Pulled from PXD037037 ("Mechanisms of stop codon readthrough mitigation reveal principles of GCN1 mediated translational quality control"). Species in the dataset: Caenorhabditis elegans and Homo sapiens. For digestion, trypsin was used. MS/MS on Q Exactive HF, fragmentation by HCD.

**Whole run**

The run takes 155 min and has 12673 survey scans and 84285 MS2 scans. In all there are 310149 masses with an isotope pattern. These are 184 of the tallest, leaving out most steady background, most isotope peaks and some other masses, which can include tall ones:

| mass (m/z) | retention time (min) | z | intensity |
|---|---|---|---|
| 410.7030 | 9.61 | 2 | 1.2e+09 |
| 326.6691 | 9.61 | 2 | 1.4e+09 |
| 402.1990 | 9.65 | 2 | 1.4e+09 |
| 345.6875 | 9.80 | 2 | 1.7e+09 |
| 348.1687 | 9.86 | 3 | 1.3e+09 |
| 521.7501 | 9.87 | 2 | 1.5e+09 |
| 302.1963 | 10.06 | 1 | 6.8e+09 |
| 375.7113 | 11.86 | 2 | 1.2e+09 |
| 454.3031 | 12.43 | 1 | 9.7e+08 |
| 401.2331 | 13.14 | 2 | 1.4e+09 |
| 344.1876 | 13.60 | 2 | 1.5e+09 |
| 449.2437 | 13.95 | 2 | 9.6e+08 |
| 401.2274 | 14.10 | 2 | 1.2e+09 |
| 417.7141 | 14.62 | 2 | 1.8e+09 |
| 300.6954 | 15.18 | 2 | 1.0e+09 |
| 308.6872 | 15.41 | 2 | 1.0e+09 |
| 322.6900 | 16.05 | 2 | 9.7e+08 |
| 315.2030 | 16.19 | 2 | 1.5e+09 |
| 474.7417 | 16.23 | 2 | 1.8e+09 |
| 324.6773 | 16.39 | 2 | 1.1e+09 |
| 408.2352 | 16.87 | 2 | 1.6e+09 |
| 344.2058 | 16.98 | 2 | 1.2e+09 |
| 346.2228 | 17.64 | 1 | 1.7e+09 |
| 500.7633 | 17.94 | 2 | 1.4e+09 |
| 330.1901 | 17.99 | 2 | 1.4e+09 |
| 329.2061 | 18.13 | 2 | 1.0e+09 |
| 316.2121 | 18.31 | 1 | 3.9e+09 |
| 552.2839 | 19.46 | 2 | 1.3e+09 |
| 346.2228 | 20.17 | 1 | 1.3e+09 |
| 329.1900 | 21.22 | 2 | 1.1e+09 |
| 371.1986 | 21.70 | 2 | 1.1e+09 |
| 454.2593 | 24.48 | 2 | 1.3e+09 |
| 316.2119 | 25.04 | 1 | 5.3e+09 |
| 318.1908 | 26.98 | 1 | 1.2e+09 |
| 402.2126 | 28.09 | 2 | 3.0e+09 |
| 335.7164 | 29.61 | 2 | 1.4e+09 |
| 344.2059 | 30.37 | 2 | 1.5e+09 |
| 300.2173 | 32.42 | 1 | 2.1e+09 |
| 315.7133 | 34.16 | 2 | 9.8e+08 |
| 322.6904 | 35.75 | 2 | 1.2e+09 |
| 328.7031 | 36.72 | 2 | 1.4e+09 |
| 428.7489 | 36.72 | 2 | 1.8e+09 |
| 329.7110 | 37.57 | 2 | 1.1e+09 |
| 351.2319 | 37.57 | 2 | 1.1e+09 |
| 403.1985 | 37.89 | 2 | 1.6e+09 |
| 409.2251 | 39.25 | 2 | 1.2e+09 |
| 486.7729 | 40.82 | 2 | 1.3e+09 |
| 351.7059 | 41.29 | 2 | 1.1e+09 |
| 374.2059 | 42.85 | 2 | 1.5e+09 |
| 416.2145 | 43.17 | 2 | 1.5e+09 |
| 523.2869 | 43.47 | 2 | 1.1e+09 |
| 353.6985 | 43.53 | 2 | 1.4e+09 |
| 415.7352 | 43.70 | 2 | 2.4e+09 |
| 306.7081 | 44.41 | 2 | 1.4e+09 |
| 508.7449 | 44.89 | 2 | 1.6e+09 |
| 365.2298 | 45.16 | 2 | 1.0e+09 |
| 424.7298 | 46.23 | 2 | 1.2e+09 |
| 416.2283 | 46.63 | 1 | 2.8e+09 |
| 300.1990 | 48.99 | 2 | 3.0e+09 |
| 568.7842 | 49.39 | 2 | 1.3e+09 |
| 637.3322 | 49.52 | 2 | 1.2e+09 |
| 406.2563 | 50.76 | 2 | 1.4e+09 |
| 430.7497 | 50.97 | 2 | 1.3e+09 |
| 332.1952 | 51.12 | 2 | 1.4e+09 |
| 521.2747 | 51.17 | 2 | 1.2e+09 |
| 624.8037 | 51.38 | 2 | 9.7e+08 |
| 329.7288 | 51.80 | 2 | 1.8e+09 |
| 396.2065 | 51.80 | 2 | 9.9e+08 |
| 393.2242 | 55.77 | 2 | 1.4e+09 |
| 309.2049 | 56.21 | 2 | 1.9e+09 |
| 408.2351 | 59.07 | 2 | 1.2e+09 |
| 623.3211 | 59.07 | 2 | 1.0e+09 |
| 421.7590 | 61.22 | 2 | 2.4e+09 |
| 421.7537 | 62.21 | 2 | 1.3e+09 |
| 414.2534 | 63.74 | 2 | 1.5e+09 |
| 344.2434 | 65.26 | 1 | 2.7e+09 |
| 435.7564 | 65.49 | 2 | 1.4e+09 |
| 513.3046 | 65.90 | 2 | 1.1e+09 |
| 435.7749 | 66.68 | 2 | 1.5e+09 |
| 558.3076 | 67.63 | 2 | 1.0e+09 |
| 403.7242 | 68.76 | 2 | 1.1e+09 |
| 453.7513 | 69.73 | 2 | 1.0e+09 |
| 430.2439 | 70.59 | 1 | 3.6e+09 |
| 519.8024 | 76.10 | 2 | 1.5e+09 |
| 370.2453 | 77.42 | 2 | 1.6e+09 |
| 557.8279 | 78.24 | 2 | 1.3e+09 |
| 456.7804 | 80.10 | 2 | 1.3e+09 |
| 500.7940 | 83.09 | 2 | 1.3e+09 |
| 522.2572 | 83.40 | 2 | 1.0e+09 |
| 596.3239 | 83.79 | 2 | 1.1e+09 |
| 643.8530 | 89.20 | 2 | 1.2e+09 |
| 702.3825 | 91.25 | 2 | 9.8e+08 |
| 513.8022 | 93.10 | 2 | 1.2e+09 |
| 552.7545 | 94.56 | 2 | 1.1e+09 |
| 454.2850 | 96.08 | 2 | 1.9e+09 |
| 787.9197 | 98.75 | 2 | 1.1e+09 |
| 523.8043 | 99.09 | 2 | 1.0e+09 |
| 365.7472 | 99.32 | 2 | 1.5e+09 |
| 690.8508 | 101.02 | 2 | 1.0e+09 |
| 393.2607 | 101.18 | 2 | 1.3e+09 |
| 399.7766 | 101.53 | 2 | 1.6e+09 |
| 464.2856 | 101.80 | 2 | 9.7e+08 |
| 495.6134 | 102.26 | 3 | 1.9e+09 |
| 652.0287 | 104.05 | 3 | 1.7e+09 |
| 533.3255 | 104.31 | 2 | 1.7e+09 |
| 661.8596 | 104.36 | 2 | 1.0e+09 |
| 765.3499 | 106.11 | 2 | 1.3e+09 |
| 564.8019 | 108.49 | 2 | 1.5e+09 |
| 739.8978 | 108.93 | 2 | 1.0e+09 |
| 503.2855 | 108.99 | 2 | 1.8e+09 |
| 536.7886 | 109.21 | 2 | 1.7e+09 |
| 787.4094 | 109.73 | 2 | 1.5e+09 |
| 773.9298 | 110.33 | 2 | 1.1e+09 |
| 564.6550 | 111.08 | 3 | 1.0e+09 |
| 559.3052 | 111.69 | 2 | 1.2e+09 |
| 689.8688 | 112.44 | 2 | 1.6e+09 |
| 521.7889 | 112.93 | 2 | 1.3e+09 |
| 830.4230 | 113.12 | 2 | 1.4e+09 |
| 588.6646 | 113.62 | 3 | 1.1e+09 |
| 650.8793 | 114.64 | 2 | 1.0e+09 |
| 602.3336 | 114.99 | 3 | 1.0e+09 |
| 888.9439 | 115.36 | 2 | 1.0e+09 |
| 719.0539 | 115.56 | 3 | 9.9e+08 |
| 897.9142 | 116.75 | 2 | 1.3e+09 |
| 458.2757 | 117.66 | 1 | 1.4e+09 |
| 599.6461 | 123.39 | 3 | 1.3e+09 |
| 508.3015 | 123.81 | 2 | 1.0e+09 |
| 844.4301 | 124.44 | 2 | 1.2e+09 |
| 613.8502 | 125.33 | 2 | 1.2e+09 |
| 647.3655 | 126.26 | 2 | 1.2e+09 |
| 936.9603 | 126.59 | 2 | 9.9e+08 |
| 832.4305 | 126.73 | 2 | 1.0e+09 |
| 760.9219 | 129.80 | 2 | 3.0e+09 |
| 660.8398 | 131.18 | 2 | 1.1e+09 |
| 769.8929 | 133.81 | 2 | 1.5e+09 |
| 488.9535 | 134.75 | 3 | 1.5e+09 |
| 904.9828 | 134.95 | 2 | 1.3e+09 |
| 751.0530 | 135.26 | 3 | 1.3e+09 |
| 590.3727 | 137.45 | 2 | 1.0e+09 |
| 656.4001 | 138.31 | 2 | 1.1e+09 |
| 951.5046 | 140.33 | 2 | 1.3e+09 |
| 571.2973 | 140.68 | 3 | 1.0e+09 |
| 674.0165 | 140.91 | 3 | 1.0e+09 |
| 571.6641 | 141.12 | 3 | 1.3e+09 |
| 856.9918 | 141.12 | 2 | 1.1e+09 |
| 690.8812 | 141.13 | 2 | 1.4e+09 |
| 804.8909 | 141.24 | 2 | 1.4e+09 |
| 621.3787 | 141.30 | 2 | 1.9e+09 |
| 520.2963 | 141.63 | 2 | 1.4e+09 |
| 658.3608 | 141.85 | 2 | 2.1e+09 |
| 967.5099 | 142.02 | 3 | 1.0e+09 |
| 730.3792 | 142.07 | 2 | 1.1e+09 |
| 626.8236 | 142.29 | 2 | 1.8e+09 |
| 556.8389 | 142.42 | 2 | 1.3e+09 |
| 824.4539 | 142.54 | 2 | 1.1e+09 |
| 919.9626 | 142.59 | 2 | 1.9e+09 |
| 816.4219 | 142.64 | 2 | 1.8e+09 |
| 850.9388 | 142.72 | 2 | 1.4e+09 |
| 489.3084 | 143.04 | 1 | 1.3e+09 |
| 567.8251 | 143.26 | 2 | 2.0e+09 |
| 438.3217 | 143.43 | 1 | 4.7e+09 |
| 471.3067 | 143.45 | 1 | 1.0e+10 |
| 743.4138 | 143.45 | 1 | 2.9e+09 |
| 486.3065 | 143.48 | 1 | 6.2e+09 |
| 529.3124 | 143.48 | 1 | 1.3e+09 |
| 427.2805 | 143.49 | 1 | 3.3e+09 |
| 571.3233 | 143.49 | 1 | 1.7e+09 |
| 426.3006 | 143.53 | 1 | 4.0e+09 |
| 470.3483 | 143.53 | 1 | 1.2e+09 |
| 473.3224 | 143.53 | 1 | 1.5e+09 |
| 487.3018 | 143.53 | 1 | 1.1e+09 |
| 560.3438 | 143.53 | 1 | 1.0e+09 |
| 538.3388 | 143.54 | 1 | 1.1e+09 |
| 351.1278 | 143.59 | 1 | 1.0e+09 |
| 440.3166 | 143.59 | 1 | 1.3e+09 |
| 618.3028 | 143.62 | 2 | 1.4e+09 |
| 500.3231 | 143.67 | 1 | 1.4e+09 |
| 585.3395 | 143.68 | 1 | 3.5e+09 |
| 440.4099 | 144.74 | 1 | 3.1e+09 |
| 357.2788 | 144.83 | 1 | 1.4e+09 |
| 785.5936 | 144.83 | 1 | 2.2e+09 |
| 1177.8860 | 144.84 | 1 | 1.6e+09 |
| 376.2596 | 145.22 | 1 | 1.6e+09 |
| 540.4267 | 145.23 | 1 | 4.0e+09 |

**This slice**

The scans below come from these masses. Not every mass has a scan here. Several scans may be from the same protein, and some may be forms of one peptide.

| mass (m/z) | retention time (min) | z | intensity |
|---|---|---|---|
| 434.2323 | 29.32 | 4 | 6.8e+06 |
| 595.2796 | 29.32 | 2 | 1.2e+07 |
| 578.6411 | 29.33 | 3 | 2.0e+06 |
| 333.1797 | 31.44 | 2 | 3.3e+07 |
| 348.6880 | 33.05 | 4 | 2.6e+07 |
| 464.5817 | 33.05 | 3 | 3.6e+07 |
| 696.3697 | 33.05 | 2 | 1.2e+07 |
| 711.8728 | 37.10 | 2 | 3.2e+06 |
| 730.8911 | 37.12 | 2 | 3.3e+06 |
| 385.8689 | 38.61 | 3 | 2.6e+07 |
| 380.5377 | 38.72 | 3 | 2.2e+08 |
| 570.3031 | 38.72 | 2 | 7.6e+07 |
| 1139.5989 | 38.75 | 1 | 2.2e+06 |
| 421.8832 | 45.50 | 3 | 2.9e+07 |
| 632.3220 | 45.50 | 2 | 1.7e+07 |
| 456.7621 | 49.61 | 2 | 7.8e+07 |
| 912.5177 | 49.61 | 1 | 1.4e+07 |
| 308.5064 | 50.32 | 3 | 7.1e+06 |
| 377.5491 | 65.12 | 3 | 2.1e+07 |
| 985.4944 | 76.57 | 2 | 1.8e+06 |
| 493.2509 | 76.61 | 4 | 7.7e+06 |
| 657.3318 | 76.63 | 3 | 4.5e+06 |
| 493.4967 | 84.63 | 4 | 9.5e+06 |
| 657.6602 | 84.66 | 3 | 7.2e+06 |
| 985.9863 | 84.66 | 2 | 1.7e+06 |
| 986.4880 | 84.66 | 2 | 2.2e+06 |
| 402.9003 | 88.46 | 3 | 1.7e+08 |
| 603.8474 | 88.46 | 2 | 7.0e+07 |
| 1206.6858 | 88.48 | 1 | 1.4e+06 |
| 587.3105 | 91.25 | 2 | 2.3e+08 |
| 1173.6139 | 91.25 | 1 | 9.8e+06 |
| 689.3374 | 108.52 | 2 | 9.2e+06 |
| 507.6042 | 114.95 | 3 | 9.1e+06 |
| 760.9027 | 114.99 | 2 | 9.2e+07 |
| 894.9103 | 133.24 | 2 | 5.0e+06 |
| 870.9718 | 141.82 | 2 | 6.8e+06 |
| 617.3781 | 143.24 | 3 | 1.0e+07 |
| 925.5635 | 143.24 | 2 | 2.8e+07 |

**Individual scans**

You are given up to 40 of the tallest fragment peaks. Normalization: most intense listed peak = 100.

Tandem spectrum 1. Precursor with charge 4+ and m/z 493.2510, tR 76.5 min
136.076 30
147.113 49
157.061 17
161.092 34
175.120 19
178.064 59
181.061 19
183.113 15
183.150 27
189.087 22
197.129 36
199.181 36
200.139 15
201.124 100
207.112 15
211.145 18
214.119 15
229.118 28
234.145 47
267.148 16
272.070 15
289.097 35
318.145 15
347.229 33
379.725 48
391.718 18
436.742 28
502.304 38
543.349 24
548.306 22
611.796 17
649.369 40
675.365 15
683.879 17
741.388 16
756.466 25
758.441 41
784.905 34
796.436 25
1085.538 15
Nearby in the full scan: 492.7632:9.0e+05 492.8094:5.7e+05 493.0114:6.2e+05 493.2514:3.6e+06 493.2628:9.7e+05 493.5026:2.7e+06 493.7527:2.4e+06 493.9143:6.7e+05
Annotation: y1 at 147.113, y2 at 234.145, y3 at 347.229, y11(2+) at 683.879, y12(2+) at 741.388, y13(2+) at 784.905, b2 at 289.097, y11-NH3(2+) at 675.365, b2-NH3 at 272.070
Sequence: C[Carbamidomethyl]QLSDQQVREELHISK - strong
From: MICOS complex subunit MIC60-1 (immt-1, Q22505)

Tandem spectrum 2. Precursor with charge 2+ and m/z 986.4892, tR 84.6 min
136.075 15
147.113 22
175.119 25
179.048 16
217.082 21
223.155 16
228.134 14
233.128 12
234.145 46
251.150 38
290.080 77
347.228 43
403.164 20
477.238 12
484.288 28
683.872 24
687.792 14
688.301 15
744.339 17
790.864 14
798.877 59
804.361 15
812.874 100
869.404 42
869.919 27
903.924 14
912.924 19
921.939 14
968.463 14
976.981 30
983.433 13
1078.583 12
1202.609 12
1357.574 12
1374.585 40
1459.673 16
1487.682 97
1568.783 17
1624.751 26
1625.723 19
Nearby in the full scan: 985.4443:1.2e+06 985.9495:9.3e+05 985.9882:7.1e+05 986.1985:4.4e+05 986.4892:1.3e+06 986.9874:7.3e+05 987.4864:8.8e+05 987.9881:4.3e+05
Annotation: y1 at 147.113, y2 at 234.145, y3 at 347.228, y4 at 484.288, y11(2+) at 683.872, y13 at 1568.783, b2 at 290.080, b3 at 403.164, b11 at 1374.585, b11(2+) at 687.792, b12 at 1487.682, b12(2+) at 744.339, b13 at 1624.751, b13(2+) at 812.874, b14(2+) at 869.404, b15(2+) at 912.924, b11-NH3 at 1357.574, b13-NH3(2+) at 804.361, b15-H2O(2+) at 903.924, a12 at 1459.673, precursor-H2O(2+) at 976.981, LH-CO internal at 223.155, QV internal at 228.134, LH internal at 251.150
Sequence: C[Carbamidomethyl]Q[Deamidated]LSDQQVREELHISK at M+1 - moderate
From: MICOS complex subunit MIC60-1 (immt-1, Q22505), if the peptide is right

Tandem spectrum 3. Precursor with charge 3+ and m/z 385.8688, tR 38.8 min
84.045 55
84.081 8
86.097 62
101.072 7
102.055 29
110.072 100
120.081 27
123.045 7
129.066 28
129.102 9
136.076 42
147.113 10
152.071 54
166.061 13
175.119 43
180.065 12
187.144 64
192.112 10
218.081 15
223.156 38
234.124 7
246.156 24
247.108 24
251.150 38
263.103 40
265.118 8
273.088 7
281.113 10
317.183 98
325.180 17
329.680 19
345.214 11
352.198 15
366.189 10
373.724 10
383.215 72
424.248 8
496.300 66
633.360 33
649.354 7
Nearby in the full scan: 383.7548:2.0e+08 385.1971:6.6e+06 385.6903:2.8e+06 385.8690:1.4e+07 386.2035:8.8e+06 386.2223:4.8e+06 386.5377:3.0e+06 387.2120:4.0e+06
Annotation: -
Sequence: not identified

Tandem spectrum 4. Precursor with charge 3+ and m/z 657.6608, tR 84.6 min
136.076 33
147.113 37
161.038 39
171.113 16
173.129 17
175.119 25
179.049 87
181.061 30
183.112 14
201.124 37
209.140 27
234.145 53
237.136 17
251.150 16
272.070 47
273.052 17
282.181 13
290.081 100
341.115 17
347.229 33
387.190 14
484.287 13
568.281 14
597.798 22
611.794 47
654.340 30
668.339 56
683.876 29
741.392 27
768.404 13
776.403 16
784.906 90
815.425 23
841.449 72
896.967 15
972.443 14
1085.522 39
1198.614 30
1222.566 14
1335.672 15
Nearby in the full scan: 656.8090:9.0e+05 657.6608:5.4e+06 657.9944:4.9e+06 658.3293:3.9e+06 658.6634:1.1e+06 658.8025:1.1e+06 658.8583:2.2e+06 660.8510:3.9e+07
Against scan 1, the neutral mass is about 0.99 Da heavier. Recurring here: scan 1's y1, y2, y3, y11(2+), y12(2+) and y13(2+). Moved by the same mass: that scan's b2 to 290.081.
Annotation: y1 at 147.113, y2 at 234.145, y3 at 347.229, y4 at 484.287, y11(2+) at 683.876, y12(2+) at 741.392, y13(2+) at 784.906, y14(2+) at 841.449, b2 at 290.081, y15-H2O(2+) at 896.967, b2-H2O at 272.070, b2-NH3 at 273.052, LS-CO internal at 173.129, LS-H2O internal at 183.112, LS internal at 201.124, LH internal at 251.150
Sequence: C[Carbamidomethyl]Q[Deamidated]LSDQQVREELHISK - very strong
From: MICOS complex subunit MIC60-1 (immt-1, Q22505)

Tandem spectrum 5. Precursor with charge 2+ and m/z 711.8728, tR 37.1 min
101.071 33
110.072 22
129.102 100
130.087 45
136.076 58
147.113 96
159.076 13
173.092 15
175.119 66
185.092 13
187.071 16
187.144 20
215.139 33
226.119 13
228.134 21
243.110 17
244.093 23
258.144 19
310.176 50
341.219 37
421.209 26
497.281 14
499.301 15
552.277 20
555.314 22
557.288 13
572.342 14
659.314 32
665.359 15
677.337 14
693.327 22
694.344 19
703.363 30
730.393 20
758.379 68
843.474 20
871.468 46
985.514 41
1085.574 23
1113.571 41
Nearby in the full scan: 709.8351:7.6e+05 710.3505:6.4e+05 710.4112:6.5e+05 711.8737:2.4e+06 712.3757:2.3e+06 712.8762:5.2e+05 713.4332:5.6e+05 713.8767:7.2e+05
Annotation: y1 at 147.113, y2 at 310.176, y4 at 552.277, y5 at 665.359, b6 at 659.314, b7 at 758.379, b8 at 871.468, b9 at 985.514, b10 at 1113.571, b10(2+) at 557.288, y1-H2O at 129.102, y1-NH3 at 130.087, y3-NH3 at 421.209, a8 at 843.474, a10 at 1085.574, precursor-NH3(2+) at 703.363, SA internal at 159.076, LN internal at 228.134, NQ internal at 243.110, SAV internal at 258.144, Q immonium at 101.071, Y immonium at 136.076
Sequence: SRQESAVLNQYK - very strong
From: MICOS complex subunit MIC60-1 (immt-1, Q22505)

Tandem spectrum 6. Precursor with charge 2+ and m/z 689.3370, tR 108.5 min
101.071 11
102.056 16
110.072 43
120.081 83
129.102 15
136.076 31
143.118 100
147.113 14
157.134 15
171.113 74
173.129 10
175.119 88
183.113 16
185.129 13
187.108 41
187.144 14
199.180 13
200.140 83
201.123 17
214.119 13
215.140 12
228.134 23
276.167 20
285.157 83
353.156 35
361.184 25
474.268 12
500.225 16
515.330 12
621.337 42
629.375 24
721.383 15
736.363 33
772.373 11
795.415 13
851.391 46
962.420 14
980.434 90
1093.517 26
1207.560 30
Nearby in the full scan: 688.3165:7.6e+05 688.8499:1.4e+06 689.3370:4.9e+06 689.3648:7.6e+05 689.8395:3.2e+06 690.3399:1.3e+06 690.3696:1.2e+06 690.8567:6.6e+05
Annotation: y1 at 175.119, y3 at 361.184, y4 at 474.268, y5 at 621.337, y6 at 736.363, y7 at 851.391, y8 at 980.434, y9 at 1093.517, y10 at 1207.560, b2 at 171.113, b3 at 285.157, y8-H2O at 962.420, a2 at 143.118, IA-CO internal at 157.134, IA internal at 185.129, NI-CO internal at 200.140, VN internal at 214.119, NI internal at 228.134, E immonium at 102.056, F immonium at 120.081
Sequence: AVNIEDDFIADR - very strong
From: Nucleolar complex protein 3 homolog (C37H5.5, P91136)

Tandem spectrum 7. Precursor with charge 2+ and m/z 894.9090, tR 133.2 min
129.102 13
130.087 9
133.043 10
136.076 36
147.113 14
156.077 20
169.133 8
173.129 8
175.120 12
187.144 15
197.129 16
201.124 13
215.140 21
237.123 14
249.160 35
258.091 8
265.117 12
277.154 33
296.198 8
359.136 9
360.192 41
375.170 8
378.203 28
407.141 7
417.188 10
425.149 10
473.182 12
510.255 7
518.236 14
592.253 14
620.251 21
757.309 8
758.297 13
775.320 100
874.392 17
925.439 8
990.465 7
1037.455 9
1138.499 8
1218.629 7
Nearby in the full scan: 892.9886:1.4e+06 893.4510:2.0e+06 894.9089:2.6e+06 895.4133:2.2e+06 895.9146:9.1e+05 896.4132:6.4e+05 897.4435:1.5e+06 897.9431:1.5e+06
Annotation: y1 at 156.077, y3 at 417.188, y4 at 518.236, y6 at 775.320, y7 at 874.392, y8 at 1037.455, y9 at 1138.499, b2 at 277.154, b3 at 378.203, y6-H2O at 757.309, y6-NH3 at 758.297, b3-H2O at 360.192, a2 at 249.160, VP-CO internal at 169.133, TL-CO internal at 187.144, VP internal at 197.129, TL internal at 215.140, YT-CO internal at 237.123, PC[Carbamidomethyl] internal at 258.091, YT internal at 265.117, PC[Carbamidomethyl]T internal at 359.136, TLC[Carbamidomethyl] internal at 375.170, C[Carbamidomethyl]TY-H2O internal at 407.141, C[Carbamidomethyl]TY internal at 425.149, PC[Carbamidomethyl]TN internal at 473.182, PC[Carbamidomethyl]TNF internal at 620.251, C(cam) immonium at 133.043, Y immonium at 136.076
Sequence: LYTLC[Carbamidomethyl]TYVPC[Carbamidomethyl]TNFH - very strong
From: Large ribosomal subunit protein eL31 (rpl-31, Q9U332)

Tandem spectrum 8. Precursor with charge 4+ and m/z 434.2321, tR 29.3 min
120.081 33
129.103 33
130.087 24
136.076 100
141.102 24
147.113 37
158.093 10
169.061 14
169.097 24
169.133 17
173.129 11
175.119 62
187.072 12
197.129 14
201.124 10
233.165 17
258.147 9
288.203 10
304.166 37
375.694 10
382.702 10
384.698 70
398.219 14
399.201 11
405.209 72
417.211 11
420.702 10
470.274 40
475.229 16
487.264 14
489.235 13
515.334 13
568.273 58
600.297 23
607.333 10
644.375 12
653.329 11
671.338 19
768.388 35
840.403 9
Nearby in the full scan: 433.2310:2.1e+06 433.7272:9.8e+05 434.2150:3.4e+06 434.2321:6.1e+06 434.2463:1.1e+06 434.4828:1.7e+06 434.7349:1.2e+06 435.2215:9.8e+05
Annotation: y1 at 175.119, y2 at 288.203, y4 at 515.334, y5 at 644.375, b5 at 487.264, b8 at 840.403, b8(2+) at 420.702, b9(2+) at 489.235, y1-NH3 at 158.093, b4-H2O at 398.219, b4-NH3 at 399.201
Sequence: RTASAHSEHLEQVIR - very strong
From: MICOS complex subunit MIC60-1 (immt-1, Q22505)

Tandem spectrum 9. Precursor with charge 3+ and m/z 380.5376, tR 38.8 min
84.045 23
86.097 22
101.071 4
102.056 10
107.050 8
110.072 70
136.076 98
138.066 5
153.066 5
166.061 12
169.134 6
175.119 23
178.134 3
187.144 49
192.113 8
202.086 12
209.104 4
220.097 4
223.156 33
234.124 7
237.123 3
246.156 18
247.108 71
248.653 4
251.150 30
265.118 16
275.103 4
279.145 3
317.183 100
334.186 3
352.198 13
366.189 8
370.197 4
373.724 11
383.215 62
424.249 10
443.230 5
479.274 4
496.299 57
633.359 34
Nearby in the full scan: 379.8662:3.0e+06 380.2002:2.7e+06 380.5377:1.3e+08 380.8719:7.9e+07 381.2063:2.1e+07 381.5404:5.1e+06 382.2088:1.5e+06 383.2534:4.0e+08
Annotation: y1 at 175.119, y2 at 246.156, y3 at 383.215, y3(2+) at 192.113, y4 at 496.299, y4(2+) at 248.653, y5 at 633.359, y5(2+) at 317.183, y6(2+) at 373.724, y7(2+) at 424.249, y3-NH3 at 366.189, y4-NH3 at 479.274, b2-H2O at 275.103, a1 at 102.056, a2 at 265.118, HA internal at 209.104, IH-CO internal at 223.156, IH internal at 251.150, TIH-H2O internal at 334.186, TIH internal at 352.198, E-H2O immonium at 84.045, L/I immonium at 86.097, H immonium at 110.072, Y immonium at 136.076
Sequence: EYTIHIHAR - very strong
From: Large ribosomal subunit protein eL31 (rpl-31, Q9U332)

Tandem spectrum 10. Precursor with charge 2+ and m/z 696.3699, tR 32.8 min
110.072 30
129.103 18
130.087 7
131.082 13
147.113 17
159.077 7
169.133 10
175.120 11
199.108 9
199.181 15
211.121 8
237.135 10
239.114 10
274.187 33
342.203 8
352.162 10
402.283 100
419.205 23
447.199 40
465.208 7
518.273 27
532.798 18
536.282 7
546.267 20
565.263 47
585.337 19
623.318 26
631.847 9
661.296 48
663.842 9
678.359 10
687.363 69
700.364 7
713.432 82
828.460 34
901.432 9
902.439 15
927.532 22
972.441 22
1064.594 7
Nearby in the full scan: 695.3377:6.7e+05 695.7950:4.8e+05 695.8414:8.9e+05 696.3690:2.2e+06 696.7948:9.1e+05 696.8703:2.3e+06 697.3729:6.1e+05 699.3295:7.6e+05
Annotation: y1 at 147.113, y3 at 402.283, y6 at 713.432, y7 at 828.460, y8 at 927.532, y9 at 1064.594, y9(2+) at 532.798, y11(2+) at 631.847, b4 at 465.208, b11(2+) at 623.318, y1-H2O at 129.103, y1-NH3 at 130.087, b4-H2O at 447.199, b5-H2O at 546.267, b6-H2O at 661.296, b9-H2O at 972.441, a2 at 199.108, precursor-H2O(2+) at 687.363, TH-CO internal at 211.121, HV internal at 237.135, TH internal at 239.114, HVD internal at 352.162, H immonium at 110.072
Sequence: EPTHVDPVDVRK - very strong
From: MICOS complex subunit MIC60-1 (immt-1, Q22505)

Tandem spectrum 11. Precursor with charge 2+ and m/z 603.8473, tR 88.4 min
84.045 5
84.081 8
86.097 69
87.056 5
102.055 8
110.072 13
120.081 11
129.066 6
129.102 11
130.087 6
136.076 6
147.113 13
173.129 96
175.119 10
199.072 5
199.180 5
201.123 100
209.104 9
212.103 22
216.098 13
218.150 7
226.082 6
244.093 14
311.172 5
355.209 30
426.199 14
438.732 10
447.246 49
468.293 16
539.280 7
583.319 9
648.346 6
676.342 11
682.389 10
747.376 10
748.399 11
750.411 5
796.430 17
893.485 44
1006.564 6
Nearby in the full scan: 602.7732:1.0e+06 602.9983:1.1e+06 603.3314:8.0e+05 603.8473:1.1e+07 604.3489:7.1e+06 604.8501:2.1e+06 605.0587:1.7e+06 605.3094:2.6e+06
Annotation: y1 at 147.113, y2 at 218.150, y3 at 355.209, y4 at 468.293, y5 at 583.319, y6 at 682.389, y7 at 796.430, y8 at 893.485, y8(2+) at 447.246, y9 at 1006.564, b2 at 201.123, y1-H2O at 129.102, y1-NH3 at 130.087, y8-NH3(2+) at 438.732, a2 at 173.129, HA internal at 209.104, PN internal at 212.103, PNV internal at 311.172, PNVD internal at 426.199, PNVDI internal at 539.280, PNVDIH internal at 676.342, K-NH3 immonium at 84.081, L/I immonium at 86.097, N immonium at 87.056, H immonium at 110.072
Sequence: SILPNVDIHAK - very strong
From: MICOS complex subunit MIC60-1 (immt-1, Q22505)

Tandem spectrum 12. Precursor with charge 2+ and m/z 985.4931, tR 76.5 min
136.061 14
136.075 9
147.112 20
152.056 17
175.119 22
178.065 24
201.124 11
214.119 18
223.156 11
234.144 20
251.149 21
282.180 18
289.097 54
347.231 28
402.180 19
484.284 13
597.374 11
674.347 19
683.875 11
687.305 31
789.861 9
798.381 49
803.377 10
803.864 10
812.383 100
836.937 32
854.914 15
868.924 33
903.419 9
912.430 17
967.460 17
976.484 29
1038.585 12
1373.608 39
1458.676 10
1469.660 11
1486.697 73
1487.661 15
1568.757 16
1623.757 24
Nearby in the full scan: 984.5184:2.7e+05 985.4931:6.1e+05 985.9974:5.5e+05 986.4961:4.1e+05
Same neutral mass as scan 1, at another charge and at about the same time. The peaks in common include scan 1's b2, y1, y2, y3 and y11(2+).
Annotation: y1 at 147.112, y2 at 234.144, y3 at 347.231, y4 at 484.284, y5 at 597.374, y11(2+) at 683.875, b2 at 289.097, b3 at 402.180, b11 at 1373.608, b11(2+) at 687.305, b12 at 1486.697, b13 at 1623.757, b13(2+) at 812.383, b14(2+) at 868.924, b15(2+) at 912.430, b12-NH3 at 1469.660, b13-H2O(2+) at 803.377, b13-NH3(2+) at 803.864, b15-H2O(2+) at 903.419, precursor-H2O(2+) at 976.484, LS internal at 201.124, LH-CO internal at 223.156, LH internal at 251.149
Sequence: C[Carbamidomethyl]QLSDQQVREELHISK - very strong
From: MICOS complex subunit MIC60-1 (immt-1, Q22505)

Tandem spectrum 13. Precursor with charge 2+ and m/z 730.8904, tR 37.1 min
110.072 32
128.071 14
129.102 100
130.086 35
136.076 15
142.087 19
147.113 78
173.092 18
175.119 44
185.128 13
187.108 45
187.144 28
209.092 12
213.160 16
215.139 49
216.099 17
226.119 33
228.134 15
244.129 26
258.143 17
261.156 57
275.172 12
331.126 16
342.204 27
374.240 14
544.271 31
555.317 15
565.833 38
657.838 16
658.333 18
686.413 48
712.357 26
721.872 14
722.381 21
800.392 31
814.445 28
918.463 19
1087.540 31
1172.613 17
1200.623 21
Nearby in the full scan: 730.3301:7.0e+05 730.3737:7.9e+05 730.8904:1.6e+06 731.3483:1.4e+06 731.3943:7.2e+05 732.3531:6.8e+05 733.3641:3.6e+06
Annotation: y1 at 147.113, y2 at 261.156, y3 at 374.240, y9(2+) at 565.833, b2 at 216.099, b3 at 331.126, b7 at 800.392, b9 at 1087.540, b9(2+) at 544.271, b10 at 1200.623, b11(2+) at 657.838, y1-H2O at 129.102, y1-NH3 at 130.086, y2-NH3 at 244.129, precursor-NH3(2+) at 722.381
Sequence: TNDVRVDTK[Carboxymethyl]LNK - moderate
From: Large ribosomal subunit protein eL31 (rpl-31, Q9U332), if the peptide is right

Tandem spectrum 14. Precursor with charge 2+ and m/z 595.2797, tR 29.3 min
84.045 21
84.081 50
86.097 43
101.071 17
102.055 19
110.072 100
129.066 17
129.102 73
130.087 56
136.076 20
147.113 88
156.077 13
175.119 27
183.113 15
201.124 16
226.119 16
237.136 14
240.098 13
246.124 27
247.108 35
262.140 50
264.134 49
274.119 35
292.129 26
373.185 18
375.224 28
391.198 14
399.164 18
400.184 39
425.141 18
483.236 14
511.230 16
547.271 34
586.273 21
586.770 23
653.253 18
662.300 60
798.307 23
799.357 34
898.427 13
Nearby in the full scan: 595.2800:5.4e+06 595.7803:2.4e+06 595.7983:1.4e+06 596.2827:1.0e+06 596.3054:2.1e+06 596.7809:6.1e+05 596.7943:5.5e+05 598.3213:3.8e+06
Annotation: y1 at 147.113, y2 at 262.140, y3 at 375.224, y5 at 547.271, y6 at 662.300, y7 at 799.357, y7(2+) at 400.184, y8 at 898.427, b2 at 292.129, b3 at 391.198, y1-H2O at 129.102, y1-NH3 at 130.087, b2-H2O at 274.119, b3-H2O at 373.185, b4-NH3 at 511.230, b7-NH3 at 798.307, b7-H2O(2+) at 399.164, a1 at 101.071, a2 at 264.134, precursor-H2O(2+) at 586.273, precursor-NH3(2+) at 586.770, VH internal at 237.136, HN[Deamidated]GD internal at 425.141, Q-NH3 immonium at 84.045, K-NH3 immonium at 84.081, L/I immonium at 86.097, H immonium at 110.072, Y immonium at 136.076
Sequence: QYVHN[Deamidated]GDLDK - very strong
From: MICOS complex subunit MIC60-1 (immt-1, Q22505)

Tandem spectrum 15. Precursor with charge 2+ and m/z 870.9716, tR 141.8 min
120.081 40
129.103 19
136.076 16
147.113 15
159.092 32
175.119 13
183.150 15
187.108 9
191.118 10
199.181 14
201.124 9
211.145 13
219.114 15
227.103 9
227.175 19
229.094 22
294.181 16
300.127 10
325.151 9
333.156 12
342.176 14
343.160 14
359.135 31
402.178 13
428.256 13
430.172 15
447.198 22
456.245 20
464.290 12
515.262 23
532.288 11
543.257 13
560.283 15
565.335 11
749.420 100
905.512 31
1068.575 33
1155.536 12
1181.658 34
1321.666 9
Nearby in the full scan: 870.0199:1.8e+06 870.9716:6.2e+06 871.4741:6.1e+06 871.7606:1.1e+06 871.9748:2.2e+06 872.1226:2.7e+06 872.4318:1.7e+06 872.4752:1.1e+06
Annotation: y1 at 147.113, y2 at 294.181, y4 at 464.290, y5 at 565.335, y7 at 749.420, y9 at 905.512, y10 at 1068.575, y11 at 1181.658, b2 at 219.114, b3 at 333.156, b4 at 447.198, b5 at 560.283, y1-H2O at 129.103, b4-NH3 at 430.172, b5-NH3 at 543.257, a2 at 191.118, a5 at 532.288, IL-CO internal at 199.181, IL internal at 227.175, NN internal at 229.094, NNI internal at 342.176, PSTG internal at 343.160, PSTGI internal at 456.245, F immonium at 120.081, Y immonium at 136.076
Sequence: FANNILYGVPSTGIFK - very strong
From: Nucleolar complex protein 3 homolog (C37H5.5, P91136)

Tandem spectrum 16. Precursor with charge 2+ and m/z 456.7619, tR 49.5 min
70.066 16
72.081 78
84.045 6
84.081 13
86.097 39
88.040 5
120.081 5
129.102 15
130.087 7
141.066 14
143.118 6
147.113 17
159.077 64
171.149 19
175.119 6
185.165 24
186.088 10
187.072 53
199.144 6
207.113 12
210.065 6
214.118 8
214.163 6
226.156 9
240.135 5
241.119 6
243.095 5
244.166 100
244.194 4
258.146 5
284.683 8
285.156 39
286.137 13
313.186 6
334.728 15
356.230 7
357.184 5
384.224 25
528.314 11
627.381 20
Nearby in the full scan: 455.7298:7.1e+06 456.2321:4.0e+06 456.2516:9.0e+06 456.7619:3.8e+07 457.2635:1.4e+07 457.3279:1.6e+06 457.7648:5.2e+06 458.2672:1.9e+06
Annotation: y1 at 147.113, y2 at 244.166, y5 at 528.314, y6 at 627.381, b2 at 187.072, b3 at 286.137, y1-H2O at 129.102, y1-NH3 at 130.087, y2-H2O at 226.156, a1 at 88.040, a2 at 159.077, a3 at 258.146, VV-CO internal at 171.149, NA internal at 186.088, VV internal at 199.144, VN internal at 214.118, VNA internal at 285.156, VVN internal at 313.186, AVVN internal at 384.224, P immonium at 70.066, V immonium at 72.081, K-NH3 immonium at 84.081
Sequence: DAVVNAVPK - very strong
From: MICOS complex subunit MIC60-1 (immt-1, Q22505)

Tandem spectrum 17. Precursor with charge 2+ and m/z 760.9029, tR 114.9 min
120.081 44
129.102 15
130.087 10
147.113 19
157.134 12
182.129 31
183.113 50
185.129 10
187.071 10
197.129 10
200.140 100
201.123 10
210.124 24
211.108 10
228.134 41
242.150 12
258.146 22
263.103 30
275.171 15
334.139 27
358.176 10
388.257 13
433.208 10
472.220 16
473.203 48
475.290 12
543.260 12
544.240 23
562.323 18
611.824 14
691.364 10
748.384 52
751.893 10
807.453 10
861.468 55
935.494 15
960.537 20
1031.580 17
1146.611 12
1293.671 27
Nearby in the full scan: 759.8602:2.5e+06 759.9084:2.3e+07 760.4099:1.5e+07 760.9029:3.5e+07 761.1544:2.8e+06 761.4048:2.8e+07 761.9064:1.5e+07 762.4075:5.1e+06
Annotation: y1 at 147.113, y2 at 275.171, y3 at 388.257, y4 at 475.290, y5 at 562.323, y6 at 691.364, y7 at 748.384, y8 at 861.468, y9 at 960.537, y10 at 1031.580, y11 at 1146.611, y12 at 1293.671, b2 at 228.134, y1-H2O at 129.102, y1-NH3 at 130.087, y2-NH3 at 258.146, b2-H2O at 210.124, b2-NH3 at 211.108, b3-NH3 at 358.176, b4-H2O at 472.220, b4-NH3 at 473.203, b5-H2O at 543.260, b5-NH3 at 544.240, a2 at 200.140, precursor-H2O(2+) at 751.893, SL-H2O internal at 183.113, DA internal at 187.071, SL internal at 201.123, LQ internal at 242.150, FD internal at 263.103, FDA internal at 334.139, VFDA internal at 433.208, F immonium at 120.081
Sequence: QVFDAVLGESSLQK - very strong
From: MICOS complex subunit MIC60-1 (immt-1, Q22505)

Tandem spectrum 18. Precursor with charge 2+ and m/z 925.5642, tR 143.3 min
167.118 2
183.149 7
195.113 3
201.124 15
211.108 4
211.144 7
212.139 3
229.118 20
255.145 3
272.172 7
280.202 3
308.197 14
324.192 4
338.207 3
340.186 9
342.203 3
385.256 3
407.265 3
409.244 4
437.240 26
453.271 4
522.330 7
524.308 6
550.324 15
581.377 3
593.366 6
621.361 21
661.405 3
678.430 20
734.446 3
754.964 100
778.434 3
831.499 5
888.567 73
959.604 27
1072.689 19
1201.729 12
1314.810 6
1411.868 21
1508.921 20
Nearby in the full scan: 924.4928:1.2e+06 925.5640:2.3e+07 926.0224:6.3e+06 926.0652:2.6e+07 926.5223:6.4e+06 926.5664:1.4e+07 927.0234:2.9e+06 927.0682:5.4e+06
Annotation: y2 at 272.172, y3 at 385.256, y5 at 581.377, y6 at 678.430, y8 at 888.567, y9 at 959.604, y10 at 1072.689, y11 at 1201.729, y12 at 1314.810, y13 at 1411.868, y14 at 1508.921, y14(2+) at 754.964, b2 at 229.118, b3 at 342.203, b7 at 778.434, y2-NH3 at 255.145, y6-NH3 at 661.405, b2-H2O at 211.108, b3-H2O at 324.192, a2 at 201.124, PP-CO internal at 167.118, LP-CO internal at 183.149, PP internal at 195.113, LP internal at 211.144, LPP internal at 308.197, PLE internal at 340.186, VLPP internal at 407.265, PPLE internal at 437.240, PLEL internal at 453.271, PLELA internal at 524.308, PPLEL internal at 550.324, PPLELA internal at 621.361
Sequence: EVLPPLELAPLPPVLPR - very strong
From: MICOS complex subunit MIC60-1 (immt-1, Q22505)

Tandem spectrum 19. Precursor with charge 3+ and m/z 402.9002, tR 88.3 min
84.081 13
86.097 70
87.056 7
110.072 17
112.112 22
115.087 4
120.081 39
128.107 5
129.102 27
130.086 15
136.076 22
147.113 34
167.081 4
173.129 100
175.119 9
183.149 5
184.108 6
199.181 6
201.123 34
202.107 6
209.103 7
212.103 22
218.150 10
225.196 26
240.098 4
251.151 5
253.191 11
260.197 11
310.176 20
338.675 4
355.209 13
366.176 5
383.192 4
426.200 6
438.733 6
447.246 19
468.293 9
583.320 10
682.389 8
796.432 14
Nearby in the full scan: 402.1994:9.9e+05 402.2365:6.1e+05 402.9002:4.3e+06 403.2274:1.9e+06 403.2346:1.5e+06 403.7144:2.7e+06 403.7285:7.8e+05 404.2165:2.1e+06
The same neutral mass as scan 11, in a different charge state and at about the same time. Recurring here: scan 11's y1, y2, y3, y4, y5, y6, y7 and y8(2+).
Annotation: y1 at 147.113, y2 at 218.150, y3 at 355.209, y4 at 468.293, y5 at 583.320, y6 at 682.389, y7 at 796.432, y8(2+) at 447.246, b2 at 201.123, y1-H2O at 129.102, y1-NH3 at 130.086, y8-NH3(2+) at 438.733, a2 at 173.129, PN-CO internal at 184.108, HA internal at 209.103, PN internal at 212.103, IH internal at 251.151, DIH internal at 366.176, PNVD internal at 426.200, K-NH3 immonium at 84.081, L/I immonium at 86.097, N immonium at 87.056, H immonium at 110.072
Sequence: SILPNVDIHAK - very strong
From: MICOS complex subunit MIC60-1 (immt-1, Q22505)

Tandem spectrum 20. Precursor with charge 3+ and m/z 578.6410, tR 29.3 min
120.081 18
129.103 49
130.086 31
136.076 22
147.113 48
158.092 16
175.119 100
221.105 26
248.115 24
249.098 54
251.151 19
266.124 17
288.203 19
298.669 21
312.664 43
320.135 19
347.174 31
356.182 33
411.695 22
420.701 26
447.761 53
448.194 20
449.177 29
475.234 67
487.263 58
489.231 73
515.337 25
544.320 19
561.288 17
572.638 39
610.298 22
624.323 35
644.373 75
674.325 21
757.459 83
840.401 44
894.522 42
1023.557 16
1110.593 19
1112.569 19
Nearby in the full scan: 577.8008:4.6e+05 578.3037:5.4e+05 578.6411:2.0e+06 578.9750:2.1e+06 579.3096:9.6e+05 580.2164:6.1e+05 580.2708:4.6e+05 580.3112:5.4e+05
The same neutral mass as scan 8, at another charge and at about the same time. Recurring here: that scan's b5, b8, b8(2+), b9(2+), y1, y2, y4 and y5.
Annotation: y1 at 175.119, y2 at 288.203, y4 at 515.337, y5 at 644.373, y6 at 757.459, y7 at 894.522, y7(2+) at 447.761, y8 at 1023.557, y9 at 1110.593, b5 at 487.263, b6 at 624.323, b6(2+) at 312.664, b7(2+) at 356.182, b8 at 840.401, b8(2+) at 420.701, b9(2+) at 489.231, b11(2+) at 610.298, b12(2+) at 674.325, y1-NH3 at 158.092, b7-H2O(2+) at 347.174, b8-H2O(2+) at 411.695, precursor-H2O(3+) at 572.638, HL internal at 251.151
Sequence: RTASAHSEHLEQVIR - very strong
From: MICOS complex subunit MIC60-1 (immt-1, Q22505)

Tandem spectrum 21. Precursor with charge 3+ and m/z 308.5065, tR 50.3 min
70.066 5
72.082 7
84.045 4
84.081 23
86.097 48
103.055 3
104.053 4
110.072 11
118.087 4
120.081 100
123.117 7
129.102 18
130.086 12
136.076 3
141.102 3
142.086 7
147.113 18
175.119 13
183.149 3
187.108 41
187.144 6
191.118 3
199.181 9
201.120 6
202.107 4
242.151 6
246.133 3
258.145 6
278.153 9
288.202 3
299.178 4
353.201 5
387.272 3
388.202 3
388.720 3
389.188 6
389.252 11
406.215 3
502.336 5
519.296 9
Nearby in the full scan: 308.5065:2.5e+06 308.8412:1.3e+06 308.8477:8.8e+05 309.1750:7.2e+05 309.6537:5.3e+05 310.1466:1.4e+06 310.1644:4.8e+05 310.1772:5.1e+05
Annotation: y1 at 147.113, y2 at 278.153, y3 at 406.215, y4 at 519.296, y5(2+) at 353.201, y6(2+) at 388.720, y1-H2O at 129.102, y1-NH3 at 130.086, y3-H2O at 388.202, y3-NH3 at 389.188, a2 at 191.118, IQ internal at 242.151, AK[Carboxymethyl] internal at 258.145, Q-NH3 immonium at 84.045, K-NH3 immonium at 84.081, L/I immonium at 86.097, M immonium at 104.053, F immonium at 120.081
Sequence: FAK[Carboxymethyl]IQMK - moderate
From: Large ribosomal subunit protein eL31 (rpl-31, Q9U332), if the peptide is right

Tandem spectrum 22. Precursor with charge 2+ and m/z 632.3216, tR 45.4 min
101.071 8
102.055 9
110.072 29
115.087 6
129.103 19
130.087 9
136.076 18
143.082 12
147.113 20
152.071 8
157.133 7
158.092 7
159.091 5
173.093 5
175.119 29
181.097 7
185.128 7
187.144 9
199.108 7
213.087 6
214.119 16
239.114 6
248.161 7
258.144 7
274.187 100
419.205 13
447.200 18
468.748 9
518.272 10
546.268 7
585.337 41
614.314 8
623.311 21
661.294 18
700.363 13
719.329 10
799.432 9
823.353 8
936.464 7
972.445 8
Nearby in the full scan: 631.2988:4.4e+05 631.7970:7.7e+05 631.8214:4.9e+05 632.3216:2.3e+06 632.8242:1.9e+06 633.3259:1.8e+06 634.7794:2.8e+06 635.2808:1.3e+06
Compared with scan 10, this peptide measures about 128.10 Da lighter. Shifted by that mass, divided by the ion's charge: that scan's y3 to 274.187 (y2 here), y6 to 585.337 (y5 here), y7 to 700.363 (y6 here), y8 to 799.432 (y7 here), y9(2+) to 468.748 (y8(2+) here).
Annotation: y1 at 175.119, y2 at 274.187, y5 at 585.337, y6 at 700.363, y7 at 799.432, y8(2+) at 468.748, y1-NH3 at 158.092, b4-H2O at 447.200, b5-H2O at 546.268, b6-H2O at 661.294, b9-H2O at 972.445, a1 at 102.055, a2 at 199.108, precursor-H2O(2+) at 623.311, DP internal at 213.087, TH internal at 239.114, H immonium at 110.072
Sequence: EPTHVDPVDVR - very strong
From: MICOS complex subunit MIC60-1 (immt-1, Q22505)

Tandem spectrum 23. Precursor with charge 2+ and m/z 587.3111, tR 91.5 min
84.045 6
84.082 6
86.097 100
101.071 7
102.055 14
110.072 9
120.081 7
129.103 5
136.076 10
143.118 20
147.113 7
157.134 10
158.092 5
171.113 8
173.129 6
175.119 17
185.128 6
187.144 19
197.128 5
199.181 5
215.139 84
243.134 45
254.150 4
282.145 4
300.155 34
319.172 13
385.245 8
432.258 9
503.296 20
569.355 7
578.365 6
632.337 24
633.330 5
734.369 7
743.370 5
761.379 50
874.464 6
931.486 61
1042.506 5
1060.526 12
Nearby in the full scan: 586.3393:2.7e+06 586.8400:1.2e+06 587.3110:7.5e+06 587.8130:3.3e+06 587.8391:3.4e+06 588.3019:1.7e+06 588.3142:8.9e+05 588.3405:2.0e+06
Annotation: y1 at 175.119, y3 at 319.172, y4 at 432.258, y5 at 503.296, y6 at 632.337, y7 at 761.379, y8 at 874.464, y9 at 931.486, y10 at 1060.526, b2 at 243.134, b3 at 300.155, y1-NH3 at 158.092, y7-H2O at 743.370, b3-H2O at 282.145, a2 at 215.139, GI-CO internal at 143.118, AL-CO internal at 157.134, GI internal at 171.113, AL internal at 185.128, E-H2O immonium at 84.045, L/I immonium at 86.097, E immonium at 102.055
Sequence: LEGIEEALGSR - very strong
From: MICOS complex subunit MIC60-1 (immt-1, Q22505)

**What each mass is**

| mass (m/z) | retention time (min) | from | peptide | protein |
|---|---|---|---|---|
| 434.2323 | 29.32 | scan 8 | RTASAHSEHLEQVIR | immt-1 |
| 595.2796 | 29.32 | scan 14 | QYVHN[Deamidated]GDLDK | immt-1 |
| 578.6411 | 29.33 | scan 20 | RTASAHSEHLEQVIR | immt-1 |
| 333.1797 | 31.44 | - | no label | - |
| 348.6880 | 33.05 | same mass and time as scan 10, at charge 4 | EPTHVDPVDVRK | immt-1 |
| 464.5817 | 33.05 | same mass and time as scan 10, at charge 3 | EPTHVDPVDVRK | immt-1 |
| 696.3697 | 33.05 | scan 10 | EPTHVDPVDVRK | immt-1 |
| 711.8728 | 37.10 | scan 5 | SRQESAVLNQYK | immt-1 |
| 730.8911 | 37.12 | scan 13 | TNDVRVDTK[Carboxymethyl]LNK (uncertain) | rpl-31, if the peptide is right |
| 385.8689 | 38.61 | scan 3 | no label | - |
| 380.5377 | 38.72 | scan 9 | EYTIHIHAR | rpl-31 |
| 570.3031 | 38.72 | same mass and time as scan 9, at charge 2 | EYTIHIHAR | rpl-31 |
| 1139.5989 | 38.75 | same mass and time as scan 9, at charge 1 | EYTIHIHAR | rpl-31 |
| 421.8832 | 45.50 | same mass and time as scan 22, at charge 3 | EPTHVDPVDVR | immt-1 |
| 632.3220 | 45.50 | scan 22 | EPTHVDPVDVR | immt-1 |
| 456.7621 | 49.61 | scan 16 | DAVVNAVPK | immt-1 |
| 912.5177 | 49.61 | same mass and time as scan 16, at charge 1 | DAVVNAVPK | immt-1 |
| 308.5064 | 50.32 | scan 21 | FAK[Carboxymethyl]IQMK (uncertain) | rpl-31, if the peptide is right |
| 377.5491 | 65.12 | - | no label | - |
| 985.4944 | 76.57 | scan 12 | C[Carbamidomethyl]QLSDQQVREELHISK | immt-1 |
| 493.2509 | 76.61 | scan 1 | C[Carbamidomethyl]QLSDQQVREELHISK | immt-1 |
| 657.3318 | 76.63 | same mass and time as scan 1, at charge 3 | C[Carbamidomethyl]QLSDQQVREELHISK | immt-1 |
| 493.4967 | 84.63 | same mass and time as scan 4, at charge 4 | C[Carbamidomethyl]Q[Deamidated]LSDQQVREELHISK | immt-1 |
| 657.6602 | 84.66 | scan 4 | C[Carbamidomethyl]Q[Deamidated]LSDQQVREELHISK | immt-1 |
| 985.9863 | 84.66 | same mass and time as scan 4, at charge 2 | C[Carbamidomethyl]Q[Deamidated]LSDQQVREELHISK | immt-1 |
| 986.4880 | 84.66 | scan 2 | C[Carbamidomethyl]Q[Deamidated]LSDQQVREELHISK at M+1 (uncertain) | immt-1, if the peptide is right |
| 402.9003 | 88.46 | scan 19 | SILPNVDIHAK | immt-1 |
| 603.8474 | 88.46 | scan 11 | SILPNVDIHAK | immt-1 |
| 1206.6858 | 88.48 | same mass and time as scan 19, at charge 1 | SILPNVDIHAK | immt-1 |
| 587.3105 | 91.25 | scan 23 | LEGIEEALGSR | immt-1 |
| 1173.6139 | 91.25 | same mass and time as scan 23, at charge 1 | LEGIEEALGSR | immt-1 |
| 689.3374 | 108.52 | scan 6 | AVNIEDDFIADR | C37H5.5 |
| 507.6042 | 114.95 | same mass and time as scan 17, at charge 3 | QVFDAVLGESSLQK | immt-1 |
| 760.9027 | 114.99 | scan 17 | QVFDAVLGESSLQK | immt-1 |
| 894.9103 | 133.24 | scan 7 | LYTLC[Carbamidomethyl]TYVPC[Carbamidomethyl]TNFH | rpl-31 |
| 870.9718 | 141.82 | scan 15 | FANNILYGVPSTGIFK | C37H5.5 |
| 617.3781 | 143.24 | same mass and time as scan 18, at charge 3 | EVLPPLELAPLPPVLPR | immt-1 |
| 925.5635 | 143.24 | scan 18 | EVLPPLELAPLPPVLPR | immt-1 |

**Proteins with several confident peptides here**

- Scans 1, 4, 5, 8, 10, 11, 12, 14, 16, 17, 18, 19, 20, 22 and 23: 11 peptides of MICOS complex subunit MIC60-1 (immt-1, Q22505). These scans cover residues 80-93, 103-111, 114-142, 285-296, 312-322, 347-362, 415-429, 465-475 and 621-630 of its 679 residues. Scan 2 may belong here too.
- Scans 6 and 15: 2 peptides of Nucleolar complex protein 3 homolog (C37H5.5, P91136). These scans cover residues 59-70 and 699-714 of its 778 residues.
- Scans 7 and 9: 2 peptides of Large ribosomal subunit protein eL31 (rpl-31, Q9U332). These scans cover residues 20-28 and 98-111 of its 122 residues. Scans 13 and 21 may belong here too.